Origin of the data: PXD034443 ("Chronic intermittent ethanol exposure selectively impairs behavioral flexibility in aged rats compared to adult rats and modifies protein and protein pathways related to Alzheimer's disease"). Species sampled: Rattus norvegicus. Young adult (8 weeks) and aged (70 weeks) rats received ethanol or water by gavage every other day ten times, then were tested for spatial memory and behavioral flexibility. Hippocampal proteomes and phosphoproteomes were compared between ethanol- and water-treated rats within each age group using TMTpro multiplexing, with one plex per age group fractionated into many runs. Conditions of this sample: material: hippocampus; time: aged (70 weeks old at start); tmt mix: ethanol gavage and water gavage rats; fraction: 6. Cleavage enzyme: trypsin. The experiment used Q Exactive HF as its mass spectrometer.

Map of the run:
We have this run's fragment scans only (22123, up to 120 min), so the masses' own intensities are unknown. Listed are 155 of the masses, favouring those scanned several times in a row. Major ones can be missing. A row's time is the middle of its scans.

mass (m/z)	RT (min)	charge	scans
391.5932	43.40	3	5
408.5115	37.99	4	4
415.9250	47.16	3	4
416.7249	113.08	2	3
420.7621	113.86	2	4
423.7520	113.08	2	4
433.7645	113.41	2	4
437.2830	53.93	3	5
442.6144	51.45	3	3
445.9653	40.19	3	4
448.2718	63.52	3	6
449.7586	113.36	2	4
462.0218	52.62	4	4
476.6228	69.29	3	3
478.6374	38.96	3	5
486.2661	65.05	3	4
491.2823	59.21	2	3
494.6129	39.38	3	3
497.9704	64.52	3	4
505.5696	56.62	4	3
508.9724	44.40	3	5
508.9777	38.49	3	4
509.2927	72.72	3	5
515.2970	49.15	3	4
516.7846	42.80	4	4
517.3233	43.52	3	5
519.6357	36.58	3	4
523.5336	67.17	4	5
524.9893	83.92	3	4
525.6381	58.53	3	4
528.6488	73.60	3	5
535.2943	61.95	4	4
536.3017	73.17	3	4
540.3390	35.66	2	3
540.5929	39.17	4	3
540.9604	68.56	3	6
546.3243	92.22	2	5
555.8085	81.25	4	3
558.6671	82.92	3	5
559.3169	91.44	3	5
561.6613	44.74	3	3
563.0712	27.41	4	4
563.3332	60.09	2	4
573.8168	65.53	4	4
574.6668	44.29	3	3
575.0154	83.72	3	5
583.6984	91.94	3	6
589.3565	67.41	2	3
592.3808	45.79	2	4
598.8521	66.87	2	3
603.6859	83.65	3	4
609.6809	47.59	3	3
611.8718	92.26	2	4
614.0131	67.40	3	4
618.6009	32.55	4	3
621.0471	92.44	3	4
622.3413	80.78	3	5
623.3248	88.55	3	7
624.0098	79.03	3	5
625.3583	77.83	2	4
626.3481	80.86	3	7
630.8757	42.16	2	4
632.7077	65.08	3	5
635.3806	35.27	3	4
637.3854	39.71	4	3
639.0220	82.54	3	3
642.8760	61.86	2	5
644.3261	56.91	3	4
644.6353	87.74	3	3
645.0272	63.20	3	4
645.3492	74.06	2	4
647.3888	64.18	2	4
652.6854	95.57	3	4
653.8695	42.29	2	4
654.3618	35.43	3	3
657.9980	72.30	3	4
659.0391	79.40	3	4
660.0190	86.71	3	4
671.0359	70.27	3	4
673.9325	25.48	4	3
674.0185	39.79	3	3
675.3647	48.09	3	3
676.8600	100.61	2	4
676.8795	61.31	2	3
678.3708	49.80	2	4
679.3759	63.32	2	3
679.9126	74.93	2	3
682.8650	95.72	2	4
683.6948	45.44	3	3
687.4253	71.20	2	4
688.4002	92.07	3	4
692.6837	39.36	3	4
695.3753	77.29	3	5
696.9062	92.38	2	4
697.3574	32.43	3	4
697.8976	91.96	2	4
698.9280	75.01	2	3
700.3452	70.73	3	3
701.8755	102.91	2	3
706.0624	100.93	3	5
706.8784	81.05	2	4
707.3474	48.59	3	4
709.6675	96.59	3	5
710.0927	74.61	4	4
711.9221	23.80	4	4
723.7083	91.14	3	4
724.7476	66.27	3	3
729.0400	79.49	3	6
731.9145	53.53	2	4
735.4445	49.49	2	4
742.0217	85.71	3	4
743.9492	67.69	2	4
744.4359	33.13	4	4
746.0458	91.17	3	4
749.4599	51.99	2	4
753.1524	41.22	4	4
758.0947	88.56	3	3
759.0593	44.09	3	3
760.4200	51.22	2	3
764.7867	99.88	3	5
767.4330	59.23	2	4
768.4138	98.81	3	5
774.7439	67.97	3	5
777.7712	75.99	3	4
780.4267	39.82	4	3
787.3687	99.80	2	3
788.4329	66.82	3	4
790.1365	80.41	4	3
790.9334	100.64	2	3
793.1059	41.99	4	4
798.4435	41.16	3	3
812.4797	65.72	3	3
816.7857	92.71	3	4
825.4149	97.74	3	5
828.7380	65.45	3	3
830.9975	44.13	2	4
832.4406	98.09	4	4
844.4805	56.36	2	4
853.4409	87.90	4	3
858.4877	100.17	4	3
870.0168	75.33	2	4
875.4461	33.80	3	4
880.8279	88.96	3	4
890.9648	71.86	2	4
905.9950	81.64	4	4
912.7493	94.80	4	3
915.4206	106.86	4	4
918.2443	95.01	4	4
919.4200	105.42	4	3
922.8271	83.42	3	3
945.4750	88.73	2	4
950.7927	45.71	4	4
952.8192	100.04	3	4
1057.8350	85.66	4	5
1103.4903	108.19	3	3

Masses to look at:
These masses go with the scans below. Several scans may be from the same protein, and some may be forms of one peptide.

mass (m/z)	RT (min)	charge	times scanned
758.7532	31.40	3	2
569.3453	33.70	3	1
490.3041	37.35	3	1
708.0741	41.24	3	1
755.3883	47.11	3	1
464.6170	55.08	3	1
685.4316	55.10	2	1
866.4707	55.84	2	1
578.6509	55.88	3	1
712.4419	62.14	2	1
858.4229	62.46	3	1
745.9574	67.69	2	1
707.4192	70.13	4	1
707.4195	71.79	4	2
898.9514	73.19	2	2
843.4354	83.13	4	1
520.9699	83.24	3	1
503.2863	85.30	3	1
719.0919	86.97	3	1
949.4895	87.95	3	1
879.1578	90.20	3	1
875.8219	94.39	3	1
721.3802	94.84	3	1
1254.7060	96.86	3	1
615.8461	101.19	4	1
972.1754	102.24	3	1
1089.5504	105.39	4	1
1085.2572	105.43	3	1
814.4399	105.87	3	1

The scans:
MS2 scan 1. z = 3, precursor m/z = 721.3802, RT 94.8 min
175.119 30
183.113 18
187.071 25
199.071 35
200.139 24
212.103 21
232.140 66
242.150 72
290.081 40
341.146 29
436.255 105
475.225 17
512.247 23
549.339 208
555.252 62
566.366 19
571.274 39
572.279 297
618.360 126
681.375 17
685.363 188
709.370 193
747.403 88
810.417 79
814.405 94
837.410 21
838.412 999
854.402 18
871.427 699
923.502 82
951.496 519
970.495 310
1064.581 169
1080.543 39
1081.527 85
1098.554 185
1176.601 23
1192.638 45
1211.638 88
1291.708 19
What each peak is: 175.119 y_1 +R | 232.140 y_2 +G | 475.225 y_4 +NE | 572.279 y_5 +P | 685.363 y_6 +L | 814.405 y_7 +E | 871.427 y_8 +G | 970.495 y_9 +V | 1098.554 y_10 +Q | 1211.638 y_11 +L | 436.255 b_1 +(tmtpro)-M | 549.339 b_2 +L | 709.370 b_3 +C(cam) | 838.412 b_4 +E | 951.496 b_5 +I | 1064.581 b_6 +L | 1192.638 b_7 +Q | 1291.708 b_8 +V | 555.252 y_5-NH3 | 854.402 y_8-NH3 | 1080.543 y_10-H2O | 1081.527 y_10-NH3 | 681.375 a_3 | 810.417 a_4 | 923.502 a_5 | 187.071 int(GE) | 212.103 int(PN) | 242.150 int(LQ) | 290.081 int(C(cam)E) | 341.146 int(PNE)
Match: (tmtpro)-MLC(cam)EILQVGELPNEGR (confidence 99%)

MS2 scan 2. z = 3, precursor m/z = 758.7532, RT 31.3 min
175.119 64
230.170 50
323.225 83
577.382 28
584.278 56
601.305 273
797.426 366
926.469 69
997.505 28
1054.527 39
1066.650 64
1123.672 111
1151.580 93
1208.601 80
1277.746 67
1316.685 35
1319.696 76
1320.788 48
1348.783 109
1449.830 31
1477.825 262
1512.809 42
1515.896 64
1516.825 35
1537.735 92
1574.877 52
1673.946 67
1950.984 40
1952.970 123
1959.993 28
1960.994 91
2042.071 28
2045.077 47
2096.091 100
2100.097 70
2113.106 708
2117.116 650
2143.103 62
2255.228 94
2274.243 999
What each peak is: 175.119 y_1 +R | 601.305 y_6 | 797.426 y_8 +PV | 926.469 y_9 +E | 997.505 y_10 +A | 1054.527 y_11 +G | 1151.580 y_12 +P | 1208.601 y_13 +G | 1537.735 y_18 | 1066.650 b_6 | 1123.672 b_7 +G | 1277.746 b_9 +PG | 1348.783 b_10 +A | 1477.825 b_11 +E | 1574.877 b_12 +P | 1673.946 b_13 +V | 584.278 y_6-NH3 | 1320.788 a_10 | 1449.830 a_11 | 2274.243 prec
Match: (tmtpro)-K(tmtpro)GGGGTGPGAEPVPGASNR (confidence 99%)

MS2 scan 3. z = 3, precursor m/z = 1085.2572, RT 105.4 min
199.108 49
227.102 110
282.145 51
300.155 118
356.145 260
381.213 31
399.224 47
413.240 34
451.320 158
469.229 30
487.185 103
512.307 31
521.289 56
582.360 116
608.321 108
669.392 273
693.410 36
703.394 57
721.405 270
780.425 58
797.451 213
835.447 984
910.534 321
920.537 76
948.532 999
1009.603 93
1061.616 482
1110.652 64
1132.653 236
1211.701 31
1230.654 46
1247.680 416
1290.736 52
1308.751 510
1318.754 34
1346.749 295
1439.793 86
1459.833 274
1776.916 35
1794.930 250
What each peak is: 451.320 y_1 +K(tmtpro) | 582.360 y_2 +M | 669.392 y_3 +S | 797.451 y_4 +Q | 910.534 y_5 +L | 1009.603 y_6 +V | 1110.652 y_7 +T | 1211.701 y_8 +T | 1308.751 y_9 +P | 1439.793 y_10 +M | 1794.930 y_13 +PEE | 521.289 b_2 +(tmtpro)-TD | 608.321 b_3 +S | 721.405 b_4 +I | 835.447 b_5 +N | 948.532 b_6 +I | 1061.616 b_7 +L | 1132.653 b_8 +A | 1247.680 b_9 +D | 1346.749 b_10 +V | 1459.833 b_11 +L | 780.425 y_4-NH3 | 1290.736 y_9-H2O | 1776.916 y_13-H2O | 703.394 b_4-H2O | 1230.654 b_9-NH3 | 693.410 a_4 | 920.537 a_6 | 1318.754 a_10 | 199.108 int(PT) | 227.102 int(PE) | 300.155 int(LAD) | 356.145 int(PEE) | 399.224 int(LADV) | 413.240 int(ILAD) | 469.229 int(LPEE) | 487.185 int(PEEM) | 512.307 int(PTTVL)
Match: (tmtpro)-TDSINILADVLPEEMPTTVLQSMK(tmtpro) (confidence 99%)

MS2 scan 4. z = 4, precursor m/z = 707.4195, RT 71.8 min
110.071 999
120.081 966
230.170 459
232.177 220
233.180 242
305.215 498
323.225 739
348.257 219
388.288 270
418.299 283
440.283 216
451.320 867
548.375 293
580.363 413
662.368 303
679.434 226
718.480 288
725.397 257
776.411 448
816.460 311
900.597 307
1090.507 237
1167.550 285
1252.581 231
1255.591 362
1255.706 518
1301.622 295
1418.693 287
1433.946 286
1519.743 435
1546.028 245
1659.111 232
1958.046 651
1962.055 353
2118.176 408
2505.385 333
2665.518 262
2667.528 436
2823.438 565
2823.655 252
What each peak is: 451.320 y_1 +K(tmtpro) | 900.597 y_5 | 1433.946 y_7 +TK(tmtpro) | 418.299 b_1 +(tmtpro)-I | 662.368 b_3 +ED | 776.411 b_4 +N | 1167.550 b_7 +FED | 120.081 Imm-F | 305.215 tag ion
Match: (tmtpro)-IEDNFEDIITK(tmtpro)PPVRK(tmtpro) (confidence 90%)

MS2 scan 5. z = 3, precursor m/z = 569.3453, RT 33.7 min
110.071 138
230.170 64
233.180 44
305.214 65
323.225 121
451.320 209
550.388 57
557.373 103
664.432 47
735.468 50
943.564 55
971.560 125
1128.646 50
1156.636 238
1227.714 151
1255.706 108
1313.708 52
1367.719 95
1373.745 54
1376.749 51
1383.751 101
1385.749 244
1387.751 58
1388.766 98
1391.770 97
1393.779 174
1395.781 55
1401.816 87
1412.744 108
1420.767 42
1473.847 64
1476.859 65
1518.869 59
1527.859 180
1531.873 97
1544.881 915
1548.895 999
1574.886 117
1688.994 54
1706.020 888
What each peak is: 451.320 y_1 +K(tmtpro) | 550.388 y_2 +V | 664.432 y_3 +N | 735.468 y_4 +A | 971.560 b_6 | 1156.636 b_8 +AN | 1255.706 b_9 +V | 557.373 b_2-NH3 | 943.564 a_6 | 1128.646 a_8 | 1227.714 a_9 | 1706.020 prec | 305.214 tag ion
Match: (tmtpro)-RIPNGEANVK(tmtpro) (confidence 90%)

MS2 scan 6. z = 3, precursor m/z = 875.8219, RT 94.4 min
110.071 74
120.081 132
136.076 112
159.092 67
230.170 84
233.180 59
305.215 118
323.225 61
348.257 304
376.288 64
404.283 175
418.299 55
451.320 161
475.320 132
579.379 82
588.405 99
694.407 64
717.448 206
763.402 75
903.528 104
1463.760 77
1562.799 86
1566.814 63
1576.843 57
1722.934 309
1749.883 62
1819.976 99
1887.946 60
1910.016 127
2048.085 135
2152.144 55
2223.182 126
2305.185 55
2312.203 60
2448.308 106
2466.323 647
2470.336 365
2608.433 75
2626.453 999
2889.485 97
What each peak is: none made
Match: none found

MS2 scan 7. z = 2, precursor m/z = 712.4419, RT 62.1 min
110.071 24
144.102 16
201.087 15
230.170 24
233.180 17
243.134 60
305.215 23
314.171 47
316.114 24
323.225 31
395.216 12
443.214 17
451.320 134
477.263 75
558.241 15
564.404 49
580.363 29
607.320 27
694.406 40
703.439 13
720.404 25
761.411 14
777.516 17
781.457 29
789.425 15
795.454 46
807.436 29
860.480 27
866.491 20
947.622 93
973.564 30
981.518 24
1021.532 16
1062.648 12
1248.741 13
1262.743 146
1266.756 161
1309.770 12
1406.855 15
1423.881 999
What each peak is: 451.320 y_1 +K(tmtpro) | 564.404 y_2 +L | 777.516 y_4 +NV | 947.622 y_6 +GI | 1062.648 y_7 +N(deam) | 477.263 b_2 +(tmtpro)-GN(deam) | 761.411 b_5 +GIN | 860.480 b_6 +V | 973.564 b_7 +L | 703.439 prec-H2O^2 | 1423.881 prec | 305.215 tag ion
Match: (tmtpro)-GN(deam)GINVLK(tmtpro) (confidence 50%) / (tmtpro)-GN(deam)GINVIK(tmtpro) (confidence 50%)
Mass alone cannot separate the I and L versions.

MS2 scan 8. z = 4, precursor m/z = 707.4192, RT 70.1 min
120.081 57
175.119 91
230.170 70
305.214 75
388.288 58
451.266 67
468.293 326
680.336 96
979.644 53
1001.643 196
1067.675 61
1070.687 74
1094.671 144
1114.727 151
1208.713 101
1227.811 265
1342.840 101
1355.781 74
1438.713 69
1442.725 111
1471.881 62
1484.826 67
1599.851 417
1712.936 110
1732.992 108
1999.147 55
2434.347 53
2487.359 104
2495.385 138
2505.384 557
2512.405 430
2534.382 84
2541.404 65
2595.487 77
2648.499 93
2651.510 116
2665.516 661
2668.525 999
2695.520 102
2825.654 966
What each peak is: 175.119 y_1 +R | 468.293 y_4 +PPV | 1001.643 y_6 +TK(tmtpro) | 1114.727 y_7 +I | 1227.811 y_8 +I | 1342.840 y_9 +D | 1471.881 y_10 +E | 1732.992 y_12 +NF | 979.644 b_3 +(tmtpro)-K(tmtpro)IE | 1094.671 b_4 +D | 1208.713 b_5 +N | 1355.781 b_6 +F | 1484.826 b_7 +E | 1599.851 b_8 +D | 1712.936 b_9 +I | 451.266 y_4-NH3 | 120.081 Imm-F | 305.214 tag ion
Match: (tmtpro)-K(tmtpro)IEDNFEDIITK(tmtpro)PPVR (confidence 99%)

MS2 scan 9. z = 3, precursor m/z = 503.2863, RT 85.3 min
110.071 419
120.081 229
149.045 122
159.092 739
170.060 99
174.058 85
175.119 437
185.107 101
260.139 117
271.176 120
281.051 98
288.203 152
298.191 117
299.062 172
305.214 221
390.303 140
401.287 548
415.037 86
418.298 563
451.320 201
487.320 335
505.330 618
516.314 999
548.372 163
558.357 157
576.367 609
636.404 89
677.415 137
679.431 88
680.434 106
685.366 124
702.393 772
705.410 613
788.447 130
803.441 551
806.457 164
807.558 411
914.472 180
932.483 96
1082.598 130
What each peak is: 175.119 y_1 +R | 288.203 y_2 +L | 401.287 y_3 +L | 516.314 y_4 +D | 702.393 y_5 +W | 803.441 y_6 +T | 932.483 y_7 +E | 418.298 b_1 +(tmtpro)-L | 505.330 b_2 +S | 576.367 b_3 +A | 705.410 b_4 +E | 806.457 b_5 +T | 271.176 y_2-NH3 | 685.366 y_5-NH3 | 914.472 y_7-H2O | 487.320 b_2-H2O | 558.357 b_3-H2O | 788.447 b_5-H2O | 390.303 a_1 | 548.372 a_3 | 677.415 a_4 | 159.092 Imm-W | 305.214 tag ion
Match: (tmtpro)-LSAETWDLLR (confidence 99%)

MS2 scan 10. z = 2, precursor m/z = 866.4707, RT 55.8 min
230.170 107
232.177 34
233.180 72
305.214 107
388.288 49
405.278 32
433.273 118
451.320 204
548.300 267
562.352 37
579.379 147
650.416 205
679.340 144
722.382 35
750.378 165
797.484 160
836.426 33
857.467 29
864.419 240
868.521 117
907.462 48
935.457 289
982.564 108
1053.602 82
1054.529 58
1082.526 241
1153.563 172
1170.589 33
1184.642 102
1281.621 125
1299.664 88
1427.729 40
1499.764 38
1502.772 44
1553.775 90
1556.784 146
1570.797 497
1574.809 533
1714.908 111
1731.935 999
What each peak is: 451.320 y_1 +K(tmtpro) | 579.379 y_2 +Q | 650.416 y_3 +A | 797.484 y_4 +F | 868.521 y_5 +A | 982.564 y_6 +N | 1053.602 y_7 +A | 1184.642 y_8 +M | 1299.664 y_9 +D | 433.273 b_1 +(tmtpro)-Q | 548.300 b_2 +D | 679.340 b_3 +M | 750.378 b_4 +A | 864.419 b_5 +N | 935.457 b_6 +A | 1082.526 b_7 +F | 1153.563 b_8 +A | 1281.621 b_9 +Q | 562.352 y_2-NH3 | 405.278 a_1 | 722.382 a_4 | 836.426 a_5 | 907.462 a_6 | 1054.529 a_7 | 857.467 prec-H2O^2 | 1731.935 prec | 305.214 tag ion
Match: (tmtpro)-QDMANAFAQK(tmtpro) (confidence 99%)

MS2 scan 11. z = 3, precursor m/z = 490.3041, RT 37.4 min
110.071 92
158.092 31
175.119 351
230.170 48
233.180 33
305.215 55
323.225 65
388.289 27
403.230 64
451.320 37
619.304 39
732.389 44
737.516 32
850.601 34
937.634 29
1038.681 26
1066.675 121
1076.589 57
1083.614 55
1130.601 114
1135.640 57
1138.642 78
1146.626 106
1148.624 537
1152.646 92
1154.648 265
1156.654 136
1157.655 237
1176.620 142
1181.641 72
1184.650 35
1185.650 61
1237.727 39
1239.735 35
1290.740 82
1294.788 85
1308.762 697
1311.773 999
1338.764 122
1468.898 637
What each peak is: 175.119 y_1 +R | 403.230 y_3 +LD | 619.304 y_5 +SE | 732.389 y_6 +I | 737.516 b_1 +(tmtpro)-K(tmtpro) | 850.601 b_2 +I | 937.634 b_3 +S | 1066.675 b_4 +E | 1294.788 b_6 +LD | 158.092 y_1-NH3 | 1038.681 a_4 | 1468.898 prec | 305.215 tag ion
Match: (tmtpro)-K(tmtpro)ISELDR (confidence 40%) / (tmtpro)-K(tmtpro)LSEVER (confidence 35%) / other (confidence 25%)
More than one sequence is compatible with the scan.

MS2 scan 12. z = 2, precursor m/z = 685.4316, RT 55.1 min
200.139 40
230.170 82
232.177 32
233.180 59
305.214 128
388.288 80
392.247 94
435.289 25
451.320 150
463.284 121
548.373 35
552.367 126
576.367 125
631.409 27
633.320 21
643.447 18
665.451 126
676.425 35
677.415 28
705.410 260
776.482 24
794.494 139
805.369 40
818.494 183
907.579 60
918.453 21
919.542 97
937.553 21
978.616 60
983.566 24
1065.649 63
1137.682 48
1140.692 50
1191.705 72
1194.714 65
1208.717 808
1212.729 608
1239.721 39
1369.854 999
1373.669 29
What each peak is: 451.320 y_1 +K(tmtpro) | 552.367 y_2 +T | 665.451 y_3 +L | 794.494 y_4 +E | 907.579 y_5 +I | 978.616 y_6 +A | 392.247 b_1 +(tmtpro)-S | 463.284 b_2 +A | 576.367 b_3 +I | 705.410 b_4 +E | 818.494 b_5 +L | 919.542 b_6 +T | 776.482 y_4-H2O | 435.289 a_2 | 548.373 a_3 | 677.415 a_4 | 676.425 prec-H2O^2 | 1369.854 prec | 305.214 tag ion
Match: (tmtpro)-SAIELTK(tmtpro) (confidence 99%)

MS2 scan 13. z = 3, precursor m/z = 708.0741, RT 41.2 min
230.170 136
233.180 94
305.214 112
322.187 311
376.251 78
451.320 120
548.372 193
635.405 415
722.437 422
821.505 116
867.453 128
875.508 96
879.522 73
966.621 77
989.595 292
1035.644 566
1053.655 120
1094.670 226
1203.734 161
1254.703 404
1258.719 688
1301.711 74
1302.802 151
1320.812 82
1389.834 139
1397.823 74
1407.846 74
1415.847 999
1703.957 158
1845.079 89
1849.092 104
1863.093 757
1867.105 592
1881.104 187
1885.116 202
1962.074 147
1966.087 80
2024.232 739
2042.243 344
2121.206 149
What each peak is: 451.320 y_1 +K(tmtpro) | 635.405 y_3 +PS | 722.437 y_4 +S | 821.505 y_5 +V | 989.595 y_7 +PA | 376.251 b_1 +(tmtpro)-A | 966.621 b_4 +GTK(tmtpro) | 1301.711 b_7 +S(ph)PA | 875.508 y_6-NH3 | 1035.644 b_5-H3PO4 | 1203.734 b_7-H3PO4 | 1302.802 b_8-H3PO4 | 1389.834 b_9-H3PO4 | 305.214 tag ion
Match: (tmtpro)-AGTK(tmtpro)S(ph)PAVSPSK(tmtpro) (confidence 98%)

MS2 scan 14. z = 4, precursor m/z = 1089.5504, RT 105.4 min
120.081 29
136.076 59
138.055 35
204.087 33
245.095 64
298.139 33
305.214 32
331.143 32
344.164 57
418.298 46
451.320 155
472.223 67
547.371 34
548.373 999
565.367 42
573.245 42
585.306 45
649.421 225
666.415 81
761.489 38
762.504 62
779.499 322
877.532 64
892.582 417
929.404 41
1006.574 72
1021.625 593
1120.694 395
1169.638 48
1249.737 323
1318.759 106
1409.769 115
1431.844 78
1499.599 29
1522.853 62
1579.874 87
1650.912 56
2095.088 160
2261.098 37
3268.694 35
What each peak is: 451.320 y_1 +K(tmtpro) | 548.373 y_2 +P | 649.421 y_3 +T | 762.504 y_4 +L | 877.532 y_5 +D | 1006.574 y_6 +E | 1169.638 y_7 +Y | 2261.098 y_16 | 418.298 b_1 +(tmtpro)-L | 565.367 b_2 +F | 666.415 b_3 +T | 779.499 b_4 +L | 892.582 b_5 +I | 1021.625 b_6 +E | 1120.694 b_7 +V | 1249.737 b_8 +E | 1409.769 b_9 +C(cam) | 1522.853 b_10 +L | 1579.874 b_11 +G | 1650.912 b_12 +A | 2095.088 b_16 | 761.489 b_4-H2O | 245.095 int(PM(ox)) | 331.143 int(C(cam)LG) | 344.164 int(PM(ox)V) | 472.223 int(PM(ox)VQ) | 585.306 int(PM(ox)VQI) | 120.081 Imm-F | 136.076 Imm-Y | 305.214 tag ion
Match: (tmtpro)-LFTLIEVEC(cam)LGAC(cam)VNAPM(ox)VQINDDYYEDLTPK(tmtpro) (confidence 99%)

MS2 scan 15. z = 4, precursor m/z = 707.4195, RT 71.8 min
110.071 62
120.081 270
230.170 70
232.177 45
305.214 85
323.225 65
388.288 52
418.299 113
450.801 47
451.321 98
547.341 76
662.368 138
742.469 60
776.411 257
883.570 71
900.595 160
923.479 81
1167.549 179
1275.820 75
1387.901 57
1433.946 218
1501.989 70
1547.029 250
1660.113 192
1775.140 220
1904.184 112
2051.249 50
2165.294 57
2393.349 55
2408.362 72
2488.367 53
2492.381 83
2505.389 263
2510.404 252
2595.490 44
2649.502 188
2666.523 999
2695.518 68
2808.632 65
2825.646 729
Same precursor as scan 4 and at about the same time. Shared peaks include that scan's b_1, b_3, b_4, b_7, y_1, y_5 and y_7.
What each peak is: 451.321 y_1 +K(tmtpro) | 900.595 y_5 | 450.801 y_5^2 | 1433.946 y_7 +TK(tmtpro) | 1547.029 y_8 +I | 1660.113 y_9 +I | 1775.140 y_10 +D | 1904.184 y_11 +E | 2051.249 y_12 +F | 2165.294 y_13 +N | 418.299 b_1 +(tmtpro)-I | 547.341 b_2 +E | 662.368 b_3 +D | 776.411 b_4 +N | 923.479 b_5 +F | 1167.549 b_7 +ED | 883.570 y_5-NH3 | 120.081 Imm-F | 305.214 tag ion
Match: (tmtpro)-IEDNFEDIITK(tmtpro)PPVRK(tmtpro) (confidence 99%)

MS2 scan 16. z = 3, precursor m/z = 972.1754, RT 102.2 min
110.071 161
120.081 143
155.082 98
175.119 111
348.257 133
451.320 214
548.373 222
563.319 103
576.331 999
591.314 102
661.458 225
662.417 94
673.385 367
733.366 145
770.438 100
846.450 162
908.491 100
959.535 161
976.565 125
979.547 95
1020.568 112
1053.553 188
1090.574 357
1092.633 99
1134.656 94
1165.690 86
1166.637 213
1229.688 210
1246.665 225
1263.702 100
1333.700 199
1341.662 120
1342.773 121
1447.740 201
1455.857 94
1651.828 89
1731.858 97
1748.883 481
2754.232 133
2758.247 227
What each peak is: 175.119 y_1 +R | 733.366 y_6 | 846.450 y_7 +L | 959.535 y_8 +L | 1090.574 y_9 +M | 1246.665 y_11 +GV | 1333.700 y_12 +S | 1447.740 y_13 +N | 1651.828 y_15 +GF | 1748.883 y_16 +P | 576.331 b_3 +(tmtpro)-VGD | 673.385 b_4 +P | 770.438 b_5 +P | 1053.553 b_8 +PEG | 1166.637 b_9 +L | 1263.702 b_10 +P | 1731.858 y_16-NH3 | 155.082 int(PG) | 591.314 int(PPPEGL) | 120.081 Imm-F
Match: (tmtpro)-VGDPPPEGLPGFNSGVMLLNLEAMR (confidence 99%)

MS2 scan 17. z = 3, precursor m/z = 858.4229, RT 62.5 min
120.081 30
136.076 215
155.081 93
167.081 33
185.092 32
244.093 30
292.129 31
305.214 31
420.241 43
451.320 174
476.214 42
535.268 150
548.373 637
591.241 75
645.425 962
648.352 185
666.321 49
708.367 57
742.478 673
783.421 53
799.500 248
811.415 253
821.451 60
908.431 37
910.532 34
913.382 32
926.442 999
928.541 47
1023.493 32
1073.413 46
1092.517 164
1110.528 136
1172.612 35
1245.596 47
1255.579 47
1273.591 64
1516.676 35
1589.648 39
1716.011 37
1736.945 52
What each peak is: 451.320 y_1 +K(tmtpro) | 548.373 y_2 +P | 645.425 y_3 +P | 742.478 y_4 +P | 799.500 y_5 +G | 928.541 y_6 +E | 1172.612 y_8 +DE | 420.241 b_1 +(tmtpro)-D | 535.268 b_2 +D | 648.352 b_3 +L | 811.415 b_4 +Y | 926.442 b_5 +D | 1023.493 b_6 +P | 1110.528 b_7 +S | 1273.591 b_8 +Y | 1516.676 b_10 +QD | 910.532 y_6-H2O | 908.431 b_5-H2O | 1092.517 b_7-H2O | 1255.579 b_8-H2O | 783.421 a_4 | 1245.596 a_8 | 155.081 int(GP) | 167.081 int(PS-H2O) | 185.092 int(PS) | 244.093 int(QD) | 292.129 int(YQ) | 476.214 int(PSYQ) | 591.241 int(PSYQD) | 136.076 Imm-Y | 305.214 tag ion
Match: (tmtpro)-DDLYDPSYQDEEGPPPK(tmtpro) (confidence 99%)

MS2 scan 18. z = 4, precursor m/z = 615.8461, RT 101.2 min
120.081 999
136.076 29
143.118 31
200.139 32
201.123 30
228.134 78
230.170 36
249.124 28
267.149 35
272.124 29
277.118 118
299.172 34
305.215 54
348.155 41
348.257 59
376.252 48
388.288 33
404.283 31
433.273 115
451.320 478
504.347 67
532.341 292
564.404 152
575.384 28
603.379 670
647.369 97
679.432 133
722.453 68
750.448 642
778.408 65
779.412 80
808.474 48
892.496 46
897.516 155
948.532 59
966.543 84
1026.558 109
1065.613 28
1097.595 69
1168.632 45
What each peak is: 451.320 y_1 +K(tmtpro) | 564.404 y_2 +L | 679.432 y_3 +D | 808.474 y_4 +E | 966.543 y_6 +GT | 1065.613 y_7 +V | 376.252 b_1 +(tmtpro)-A | 433.273 b_2 +G | 532.341 b_3 +V | 603.379 b_4 +A | 750.448 b_5 +F | 897.516 b_6 +F | 1026.558 b_7 +E | 1097.595 b_8 +A | 1168.632 b_9 +A | 892.496 y_5-NH3 | 948.532 y_6-H2O | 348.257 a_1 | 504.347 a_3 | 575.384 a_4 | 722.453 a_5 | 200.139 int(VQ-CO) | 228.134 int(VQ) | 249.124 int(FE-CO) | 272.124 int(EAA) | 277.118 int(FE) | 299.172 int(AVQ) | 348.155 int(FEA) | 120.081 Imm-F | 305.215 tag ion
Match: (tmtpro)-AGVAFFEAAVQVGTEDLK(tmtpro) (confidence 99%)

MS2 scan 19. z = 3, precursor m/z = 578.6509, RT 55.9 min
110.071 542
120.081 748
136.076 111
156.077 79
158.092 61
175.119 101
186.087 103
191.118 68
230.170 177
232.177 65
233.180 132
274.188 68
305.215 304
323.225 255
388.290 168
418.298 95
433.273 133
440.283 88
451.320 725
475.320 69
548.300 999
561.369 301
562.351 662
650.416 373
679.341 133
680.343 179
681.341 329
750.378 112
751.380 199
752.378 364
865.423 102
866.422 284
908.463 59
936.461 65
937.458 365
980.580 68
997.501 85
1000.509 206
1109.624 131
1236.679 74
What each peak is: 451.320 y_1 +K(tmtpro) | 650.416 y_3 +AQ | 433.273 b_1 +(tmtpro)-Q | 548.300 b_2 +D | 679.341 b_3 +M | 750.378 b_4 +A | 561.369 y_2-H2O | 562.351 y_2-NH3 | 158.092 int(AN-CO) | 186.087 int(AN) | 120.081 Imm-F | 305.215 tag ion | 680.343 b_3+i | 681.341 b_3+2i | 751.380 b_4+i | 752.378 b_4+2i
Match: (tmtpro)-QDMANAFAQK(tmtpro) picked at isotope +2 (confidence 99%)

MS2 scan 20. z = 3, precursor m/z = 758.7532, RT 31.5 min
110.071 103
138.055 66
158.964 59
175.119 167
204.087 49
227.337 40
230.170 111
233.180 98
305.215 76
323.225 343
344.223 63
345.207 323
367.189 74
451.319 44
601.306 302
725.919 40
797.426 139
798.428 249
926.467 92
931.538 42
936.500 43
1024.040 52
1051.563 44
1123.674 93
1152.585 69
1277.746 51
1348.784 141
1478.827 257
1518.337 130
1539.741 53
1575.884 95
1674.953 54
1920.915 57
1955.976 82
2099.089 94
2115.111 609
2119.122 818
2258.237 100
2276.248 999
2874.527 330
The same precursor as scan 2 and at about the same time. The peaks in common include that scan's b_7, b_9, b_10, y_1, y_6, y_8 and y_9.
What each peak is: 175.119 y_1 +R | 601.306 y_6 | 797.426 y_8 +PV | 926.467 y_9 +E | 1123.674 b_7 | 1277.746 b_9 +PG | 1348.784 b_10 +A | 305.215 tag ion
Match: (tmtpro)-K(tmtpro)GGGGTGPGAEPVPGASNR (confidence 90%)

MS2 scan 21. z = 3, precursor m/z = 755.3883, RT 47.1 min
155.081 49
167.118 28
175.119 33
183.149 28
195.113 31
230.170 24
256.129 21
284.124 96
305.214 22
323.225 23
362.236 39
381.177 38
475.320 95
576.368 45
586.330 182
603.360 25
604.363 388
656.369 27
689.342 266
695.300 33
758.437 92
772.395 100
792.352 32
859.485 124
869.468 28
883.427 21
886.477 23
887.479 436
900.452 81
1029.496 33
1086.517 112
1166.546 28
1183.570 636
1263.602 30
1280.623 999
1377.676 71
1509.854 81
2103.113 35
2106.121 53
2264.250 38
What each peak is: 175.119 y_1 +R | 586.330 y_5 | 772.395 y_7 +GE | 900.452 y_8 +Q | 1029.496 y_9 +E | 1086.517 y_10 +G | 1183.570 y_11 +P | 1280.623 y_12 +P | 1377.676 y_13 +P | 689.342 y_13^2 | 362.236 b_1 +(tmtpro)-G | 475.320 b_2 +L | 604.363 b_3 +E | 758.437 b_5 +PG | 887.479 b_6 +E | 883.427 y_8-NH3 | 1166.546 y_11-NH3 | 1263.602 y_12-NH3 | 869.468 b_6-H2O | 576.368 a_3 | 859.485 a_6 | 155.081 int(PG) | 167.118 int(PP-CO) | 195.113 int(PP) | 284.124 int(EPG) | 381.177 int(PGEP) | 305.214 tag ion
Match: (tmtpro)-GLEPGEPPPGEQGEPQVSR (confidence 99%)

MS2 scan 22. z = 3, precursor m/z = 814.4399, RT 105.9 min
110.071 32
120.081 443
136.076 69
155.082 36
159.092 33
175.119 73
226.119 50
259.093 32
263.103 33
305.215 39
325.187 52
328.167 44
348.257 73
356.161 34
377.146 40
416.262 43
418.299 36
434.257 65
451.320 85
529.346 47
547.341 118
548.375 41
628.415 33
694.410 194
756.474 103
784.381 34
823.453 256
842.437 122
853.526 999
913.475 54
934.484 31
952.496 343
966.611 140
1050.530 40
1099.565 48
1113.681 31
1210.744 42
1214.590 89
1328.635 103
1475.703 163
What each peak is: 175.119 y_1 +R | 416.262 y_4 +GIA | 529.346 y_5 +I | 628.415 y_6 +V | 756.474 y_8 +GA | 853.526 y_9 +P | 966.611 y_10 +L | 1113.681 y_11 +F | 434.257 b_1 +(tmtpro)-E | 547.341 b_2 +L | 694.410 b_3 +F | 823.453 b_4 +E | 952.496 b_5 +E | 1099.565 b_6 +F | 1214.590 b_7 +D | 1328.635 b_8 +N | 1475.703 b_9 +F | 934.484 b_5-H2O | 155.082 int(PG) | 226.119 int(PGA) | 259.093 int(EE) | 263.103 int(FD) | 325.187 int(PGAV) | 377.146 int(FDN) | 120.081 Imm-F | 305.215 tag ion
Match: (tmtpro)-ELFEEFDNFLPGAVIGIAR (confidence 99%)

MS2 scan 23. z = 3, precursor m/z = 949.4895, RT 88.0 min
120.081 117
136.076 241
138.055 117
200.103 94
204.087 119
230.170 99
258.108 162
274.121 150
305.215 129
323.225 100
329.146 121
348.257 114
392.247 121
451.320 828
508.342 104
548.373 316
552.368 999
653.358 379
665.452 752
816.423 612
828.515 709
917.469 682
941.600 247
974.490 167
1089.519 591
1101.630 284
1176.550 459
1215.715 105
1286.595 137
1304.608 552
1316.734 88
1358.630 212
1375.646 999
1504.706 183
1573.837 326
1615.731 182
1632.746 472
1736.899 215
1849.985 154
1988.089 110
What each peak is: 451.320 y_1 +K(tmtpro) | 552.368 y_2 +T | 665.452 y_3 +L | 828.515 y_4 +Y | 941.600 y_5 +L | 1101.630 y_6 +C(cam) | 392.247 b_1 +(tmtpro)-S | 653.358 b_3 +FN | 816.423 b_4 +Y | 917.469 b_5 +T | 974.490 b_6 +G | 1089.519 b_7 +D | 1176.550 b_8 +S | 1304.608 b_9 +Q | 1375.646 b_10 +A | 1632.746 b_12 +QE | 1286.595 b_9-H2O | 1358.630 b_10-NH3 | 1615.731 b_12-NH3 | 200.103 int(QA) | 258.108 int(QE) | 274.121 int(LC(cam)) | 329.146 int(AQE) | 120.081 Imm-F | 136.076 Imm-Y | 305.215 tag ion
Match: (tmtpro)-SFNYTGDSQAQELC(cam)LYLTK(tmtpro) (confidence 99%)

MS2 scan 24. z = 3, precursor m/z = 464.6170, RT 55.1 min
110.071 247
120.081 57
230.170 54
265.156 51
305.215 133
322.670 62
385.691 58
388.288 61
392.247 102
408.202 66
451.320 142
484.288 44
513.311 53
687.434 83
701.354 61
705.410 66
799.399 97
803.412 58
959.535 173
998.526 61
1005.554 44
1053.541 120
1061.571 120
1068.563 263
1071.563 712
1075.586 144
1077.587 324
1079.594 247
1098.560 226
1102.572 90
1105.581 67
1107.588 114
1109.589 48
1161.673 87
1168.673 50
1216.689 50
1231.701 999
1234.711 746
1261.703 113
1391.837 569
What each peak is: none made
Match: not identified

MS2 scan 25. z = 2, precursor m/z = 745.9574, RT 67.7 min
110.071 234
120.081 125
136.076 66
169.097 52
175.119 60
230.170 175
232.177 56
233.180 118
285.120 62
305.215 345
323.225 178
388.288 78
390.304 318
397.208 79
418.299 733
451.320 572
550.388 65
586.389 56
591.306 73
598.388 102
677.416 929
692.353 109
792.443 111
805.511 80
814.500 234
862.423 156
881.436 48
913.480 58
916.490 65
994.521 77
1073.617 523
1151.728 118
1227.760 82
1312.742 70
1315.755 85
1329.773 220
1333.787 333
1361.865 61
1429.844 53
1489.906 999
What each peak is: 451.320 y_1 +K(tmtpro) | 677.416 y_3 +PE | 792.443 y_4 +D | 1073.617 y_7 +PAL | 418.299 b_1 +(tmtpro)-I | 586.389 b_3 +PA | 814.500 b_5 +LD | 390.304 a_1 | 169.097 int(PA) | 397.208 int(PALD) | 305.215 tag ion
Match: (tmtpro)-IPALDPEK(tmtpro) (confidence 98%)

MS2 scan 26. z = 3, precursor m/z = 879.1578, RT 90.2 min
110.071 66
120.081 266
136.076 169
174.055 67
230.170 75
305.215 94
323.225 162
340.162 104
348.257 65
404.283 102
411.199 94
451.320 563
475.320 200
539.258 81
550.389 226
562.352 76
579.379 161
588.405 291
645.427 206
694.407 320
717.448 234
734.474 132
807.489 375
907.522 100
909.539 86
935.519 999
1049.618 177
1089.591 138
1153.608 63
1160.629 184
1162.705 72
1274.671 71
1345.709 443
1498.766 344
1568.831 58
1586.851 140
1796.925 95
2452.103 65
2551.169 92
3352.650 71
What each peak is: 451.320 y_1 +K(tmtpro) | 579.379 y_2 +Q | 694.407 y_3 +D | 807.489 y_4 +I | 1049.618 y_6 +LE | 1162.705 y_7 +L | 404.283 b_1 +(tmtpro)-V | 475.320 b_2 +A | 588.405 b_3 +I | 717.448 b_4 +E | 935.519 b_5 +W(diox) | 1089.591 b_7 +PG | 1160.629 b_8 +A | 1274.671 b_9 +N | 1345.709 b_10 +A | 1586.851 b_12 +QL | 562.352 y_2-NH3 | 1568.831 b_12-H2O | 907.522 a_5 | 340.162 int(PGAN) | 411.199 int(PGANA) | 539.258 int(PGANAQ) | 305.215 tag ion
Match: (tmtpro)-VAIEW(diox)PGANAQLLEIDQK(tmtpro) (confidence 90%)

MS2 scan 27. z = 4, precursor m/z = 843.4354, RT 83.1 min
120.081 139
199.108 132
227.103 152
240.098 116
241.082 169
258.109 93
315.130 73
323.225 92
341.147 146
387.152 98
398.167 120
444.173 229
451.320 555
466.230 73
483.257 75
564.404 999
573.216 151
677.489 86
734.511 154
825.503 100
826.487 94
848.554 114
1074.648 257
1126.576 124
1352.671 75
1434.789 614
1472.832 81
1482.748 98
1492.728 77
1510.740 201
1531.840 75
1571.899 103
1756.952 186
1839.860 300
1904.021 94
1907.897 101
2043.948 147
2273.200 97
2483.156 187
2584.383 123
What each peak is: 451.320 y_1 +K(tmtpro) | 564.404 y_2 +L | 677.489 y_3 +I | 734.511 y_4 +G | 848.554 y_5 +N | 1074.648 y_7 +PE | 2273.200 y_18 | 2584.383 y_21 +PTI | 387.152 b_3 +(ac)-SEQ | 444.173 b_4 +G | 573.216 b_5 +E | 241.082 b_2-H2O | 199.108 int(TP) | 227.103 int(EP) | 240.098 int(EQ-H2O) | 258.109 int(EQ) | 315.130 int(EQG) | 341.147 int(PEN) | 398.167 int(PENG)
Match: (ac)-SEQGELTPTILEEGRTEPESAPENGILK(tmtpro) (confidence 90%)

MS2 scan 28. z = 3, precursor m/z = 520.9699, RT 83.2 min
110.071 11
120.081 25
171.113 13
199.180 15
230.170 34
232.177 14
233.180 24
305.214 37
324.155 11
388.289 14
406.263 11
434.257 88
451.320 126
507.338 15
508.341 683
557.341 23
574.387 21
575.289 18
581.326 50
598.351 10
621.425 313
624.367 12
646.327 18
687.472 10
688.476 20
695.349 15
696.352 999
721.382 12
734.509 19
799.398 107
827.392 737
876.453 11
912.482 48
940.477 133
What each peak is: 451.320 y_1 +K(tmtpro) | 508.341 y_2 +G | 621.425 y_3 +L | 734.509 y_4 +I | 434.257 b_1 +(tmtpro)-E | 581.326 b_2 +F | 696.352 b_3 +D | 827.392 b_4 +M | 940.477 b_5 +I | 406.263 a_1 | 799.398 a_4 | 912.482 a_5 | 171.113 int(LG) | 120.081 Imm-F | 305.214 tag ion
Match: (tmtpro)-EFDMILGK(tmtpro) (confidence 99%)

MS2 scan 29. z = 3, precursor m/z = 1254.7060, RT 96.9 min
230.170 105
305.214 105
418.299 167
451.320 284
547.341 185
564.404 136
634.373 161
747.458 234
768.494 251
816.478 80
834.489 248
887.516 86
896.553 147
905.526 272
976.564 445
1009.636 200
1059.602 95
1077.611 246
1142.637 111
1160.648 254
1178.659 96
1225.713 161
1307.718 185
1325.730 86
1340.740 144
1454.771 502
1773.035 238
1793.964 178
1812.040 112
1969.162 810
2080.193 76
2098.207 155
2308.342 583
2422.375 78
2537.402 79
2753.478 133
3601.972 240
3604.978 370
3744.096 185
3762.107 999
What each peak is: 451.320 y_1 +K(tmtpro) | 564.404 y_2 +L | 768.494 y_4 +GF | 896.553 y_5 +Q | 1009.636 y_6 +I | 1225.713 y_8 +TD | 1340.740 y_9 +D | 1773.035 y_10 +K(tmtpro) | 1969.162 y_12 +PV | 2098.207 y_13 +E | 2308.342 y_15 +PL | 418.299 b_1 +(tmtpro)-L | 547.341 b_2 +E | 634.373 b_3 +S | 747.458 b_4 +L | 834.489 b_5 +S | 905.526 b_6 +A | 976.564 b_7 +A | 1077.611 b_8 +T | 1178.659 b_9 +T | 1325.730 b_10 +F | 1454.771 b_11 +E | 1793.964 b_14 +PLE | 2422.375 b_17 +PVK(tmtpro) | 2537.402 b_18 +D | 2753.478 b_20 +TD | 2080.193 y_13-H2O | 816.478 b_5-H2O | 887.516 b_6-H2O | 1059.602 b_8-H2O | 1160.648 b_9-H2O | 1307.718 b_10-H2O | 3762.107 prec | 305.214 tag ion
Match: (tmtpro)-LESLSAATTFEPLEPVK(tmtpro)DTDIQGFLK(tmtpro) (confidence 99%)

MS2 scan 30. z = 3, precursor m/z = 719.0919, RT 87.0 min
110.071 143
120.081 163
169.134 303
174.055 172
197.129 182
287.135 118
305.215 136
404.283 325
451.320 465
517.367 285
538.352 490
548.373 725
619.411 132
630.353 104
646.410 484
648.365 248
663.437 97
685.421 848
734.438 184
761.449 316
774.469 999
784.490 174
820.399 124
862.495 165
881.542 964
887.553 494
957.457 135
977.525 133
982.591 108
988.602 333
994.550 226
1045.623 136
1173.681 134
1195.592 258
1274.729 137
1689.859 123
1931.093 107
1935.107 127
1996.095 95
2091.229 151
What each peak is: 451.320 y_1 +K(tmtpro) | 538.352 y_2 +S | 685.421 y_3 +F | 784.490 y_4 +V | 881.542 y_5 +P | 982.591 y_6 +T | 404.283 b_1 +(tmtpro)-V | 517.367 b_2 +L | 646.410 b_3 +E | 774.469 b_4 +Q | 887.553 b_5 +L | 988.602 b_6 +T | 1045.623 b_7 +G | 1173.681 b_8 +Q | 1274.729 b_9 +T | 169.134 int(PV-CO) | 197.129 int(PV) | 287.135 int(TGQ) | 120.081 Imm-F | 305.215 tag ion
Match: (tmtpro)-VLEQLTGQTPVFSK(tmtpro) (confidence 99%)

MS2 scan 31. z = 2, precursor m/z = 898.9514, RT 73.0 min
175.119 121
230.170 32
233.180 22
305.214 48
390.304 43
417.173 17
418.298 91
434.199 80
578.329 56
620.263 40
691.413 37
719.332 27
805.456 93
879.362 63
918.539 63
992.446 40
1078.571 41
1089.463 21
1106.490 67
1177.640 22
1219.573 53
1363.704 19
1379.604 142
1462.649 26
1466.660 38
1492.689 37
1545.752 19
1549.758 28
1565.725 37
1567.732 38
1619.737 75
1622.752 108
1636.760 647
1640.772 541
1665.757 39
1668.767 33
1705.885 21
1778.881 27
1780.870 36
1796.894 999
What each peak is: 175.119 y_1 +R | 434.199 y_4 +SGD | 620.263 y_6 +GE | 719.332 y_7 +V | 879.362 y_8 +C(cam) | 992.446 y_9 +I | 1106.490 y_10 +N | 1219.573 y_11 +L | 1379.604 y_12 +C(cam) | 418.298 b_1 +(tmtpro)-L | 578.329 b_2 +C(cam) | 691.413 b_3 +L | 805.456 b_4 +N | 918.539 b_5 +I | 1078.571 b_6 +C(cam) | 1177.640 b_7 +V | 1363.704 b_9 +GE | 417.173 y_4-NH3 | 1089.463 y_10-NH3 | 390.304 a_1 | 1796.894 prec | 305.214 tag ion
Match: (tmtpro)-LC(cam)LNIC(cam)VGESGDR (confidence 99%)

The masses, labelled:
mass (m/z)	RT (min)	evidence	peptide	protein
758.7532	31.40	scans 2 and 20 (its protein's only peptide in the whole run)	(tmtpro)-K(tmtpro)GGGGTGPGAEPVPGASNR	Unc119 (rests on one peptide)
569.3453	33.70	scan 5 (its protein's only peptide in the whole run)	(tmtpro)-RIPNGEANVK(tmtpro)	Stk11 (rests on one peptide)
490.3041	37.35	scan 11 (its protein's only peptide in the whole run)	(tmtpro)-K(tmtpro)ISELDR (only a guess)	Tph2, if the peptide is right (rests on one peptide)
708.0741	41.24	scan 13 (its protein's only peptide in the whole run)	(tmtpro)-AGTK(tmtpro)S(ph)PAVSPSK(tmtpro)	Add2 (rests on one peptide)
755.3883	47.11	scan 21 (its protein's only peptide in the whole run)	(tmtpro)-GLEPGEPPPGEQGEPQVSR	Uncharacterized protein C9orf40 homolog (Q66H24) (rests on one peptide)
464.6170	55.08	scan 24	unassigned	-
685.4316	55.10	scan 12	(tmtpro)-SAIELTK(tmtpro)	Elmo2
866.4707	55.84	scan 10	(tmtpro)-QDMANAFAQK(tmtpro)	Elmo2
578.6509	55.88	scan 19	(tmtpro)-QDMANAFAQK(tmtpro) picked at isotope +2	Elmo2
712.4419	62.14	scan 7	(tmtpro)-GN(deam)GINVLK(tmtpro) (I or L uncertain)	Slc25a25 (or a close relative)
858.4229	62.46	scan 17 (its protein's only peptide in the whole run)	(tmtpro)-DDLYDPSYQDEEGPPPK(tmtpro)	Scd2 (rests on one peptide)
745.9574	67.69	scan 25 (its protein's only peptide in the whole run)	(tmtpro)-IPALDPEK(tmtpro)	Erbb3 (rests on one peptide)
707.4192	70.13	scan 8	(tmtpro)-K(tmtpro)IEDNFEDIITK(tmtpro)PPVR	Dync1li1
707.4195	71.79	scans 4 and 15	(tmtpro)-IEDNFEDIITK(tmtpro)PPVRK(tmtpro)	Dync1li1
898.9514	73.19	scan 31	(tmtpro)-LC(cam)LNIC(cam)VGESGDR	Rpl11
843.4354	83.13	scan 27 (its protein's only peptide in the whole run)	(ac)-SEQGELTPTILEEGRTEPESAPENGILK(tmtpro)	Arpp21 (rests on one peptide)
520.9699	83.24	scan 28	(tmtpro)-EFDMILGK(tmtpro)	Nup93
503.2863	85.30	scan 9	(tmtpro)-LSAETWDLLR	Gpsm1
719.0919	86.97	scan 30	(tmtpro)-VLEQLTGQTPVFSK(tmtpro)	Rpl11
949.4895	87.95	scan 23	(tmtpro)-SFNYTGDSQAQELC(cam)LYLTK(tmtpro)	Tubgcp2
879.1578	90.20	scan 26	(tmtpro)-VAIEW(diox)PGANAQLLEIDQK(tmtpro)	Elmo2
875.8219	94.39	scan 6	unassigned	-
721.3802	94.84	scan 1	(tmtpro)-MLC(cam)EILQVGELPNEGR	Elmo2
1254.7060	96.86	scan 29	(tmtpro)-LESLSAATTFEPLEPVK(tmtpro)DTDIQGFLK(tmtpro)	Nup93
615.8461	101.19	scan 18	(tmtpro)-AGVAFFEAAVQVGTEDLK(tmtpro)	Gpsm1
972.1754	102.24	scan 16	(tmtpro)-VGDPPPEGLPGFNSGVMLLNLEAMR	Xxylt1
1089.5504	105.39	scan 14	(tmtpro)-LFTLIEVEC(cam)LGAC(cam)VNAPM(ox)VQINDDYYEDLTPK(tmtpro)	Ndufv2
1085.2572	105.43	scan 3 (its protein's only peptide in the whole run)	(tmtpro)-TDSINILADVLPEEMPTTVLQSMK(tmtpro)	Strip1 (rests on one peptide)
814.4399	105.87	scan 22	(tmtpro)-ELFEEFDNFLPGAVIGIAR	Xxylt1

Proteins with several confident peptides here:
- Scans 1, 10, 12, 19 and 26: 4 peptides of Engulfment and cell motility 2 (Elmo2, A0A8I6G6K9). These scans cover residues 24-41, 266-275 and 423-445 of its 734 residues.
- Scans 4, 8 and 15: 2 peptides of Cytoplasmic dynein 1 light intermediate chain 1 (Dync1li1, Q9QXU8). These scans cover residues 344-360 of its 523 residues.
- Scans 9 and 18: 2 peptides of G-protein-signaling modulator 1 (Gpsm1, Q9R080). These scans cover residues 46-63 and 409-418 of its 673 residues.
- Scans 16 and 22: 2 peptides of Xyloside xylosyltransferase 1 (Xxylt1, D4ADL7). These scans cover residues 285-303 and 325-349 of its 441 residues.
- Scans 28 and 29: 2 peptides of Nuclear pore complex protein Nup93 (Nup93, Q66HC5). These scans cover residues 78-103 and 579-586 of its 819 residues.
- Scans 30 and 31: 2 peptides of Large ribosomal subunit protein uL5 (Rpl11, P62914). These scans cover residues 20-32 and 39-52 of its 178 residues.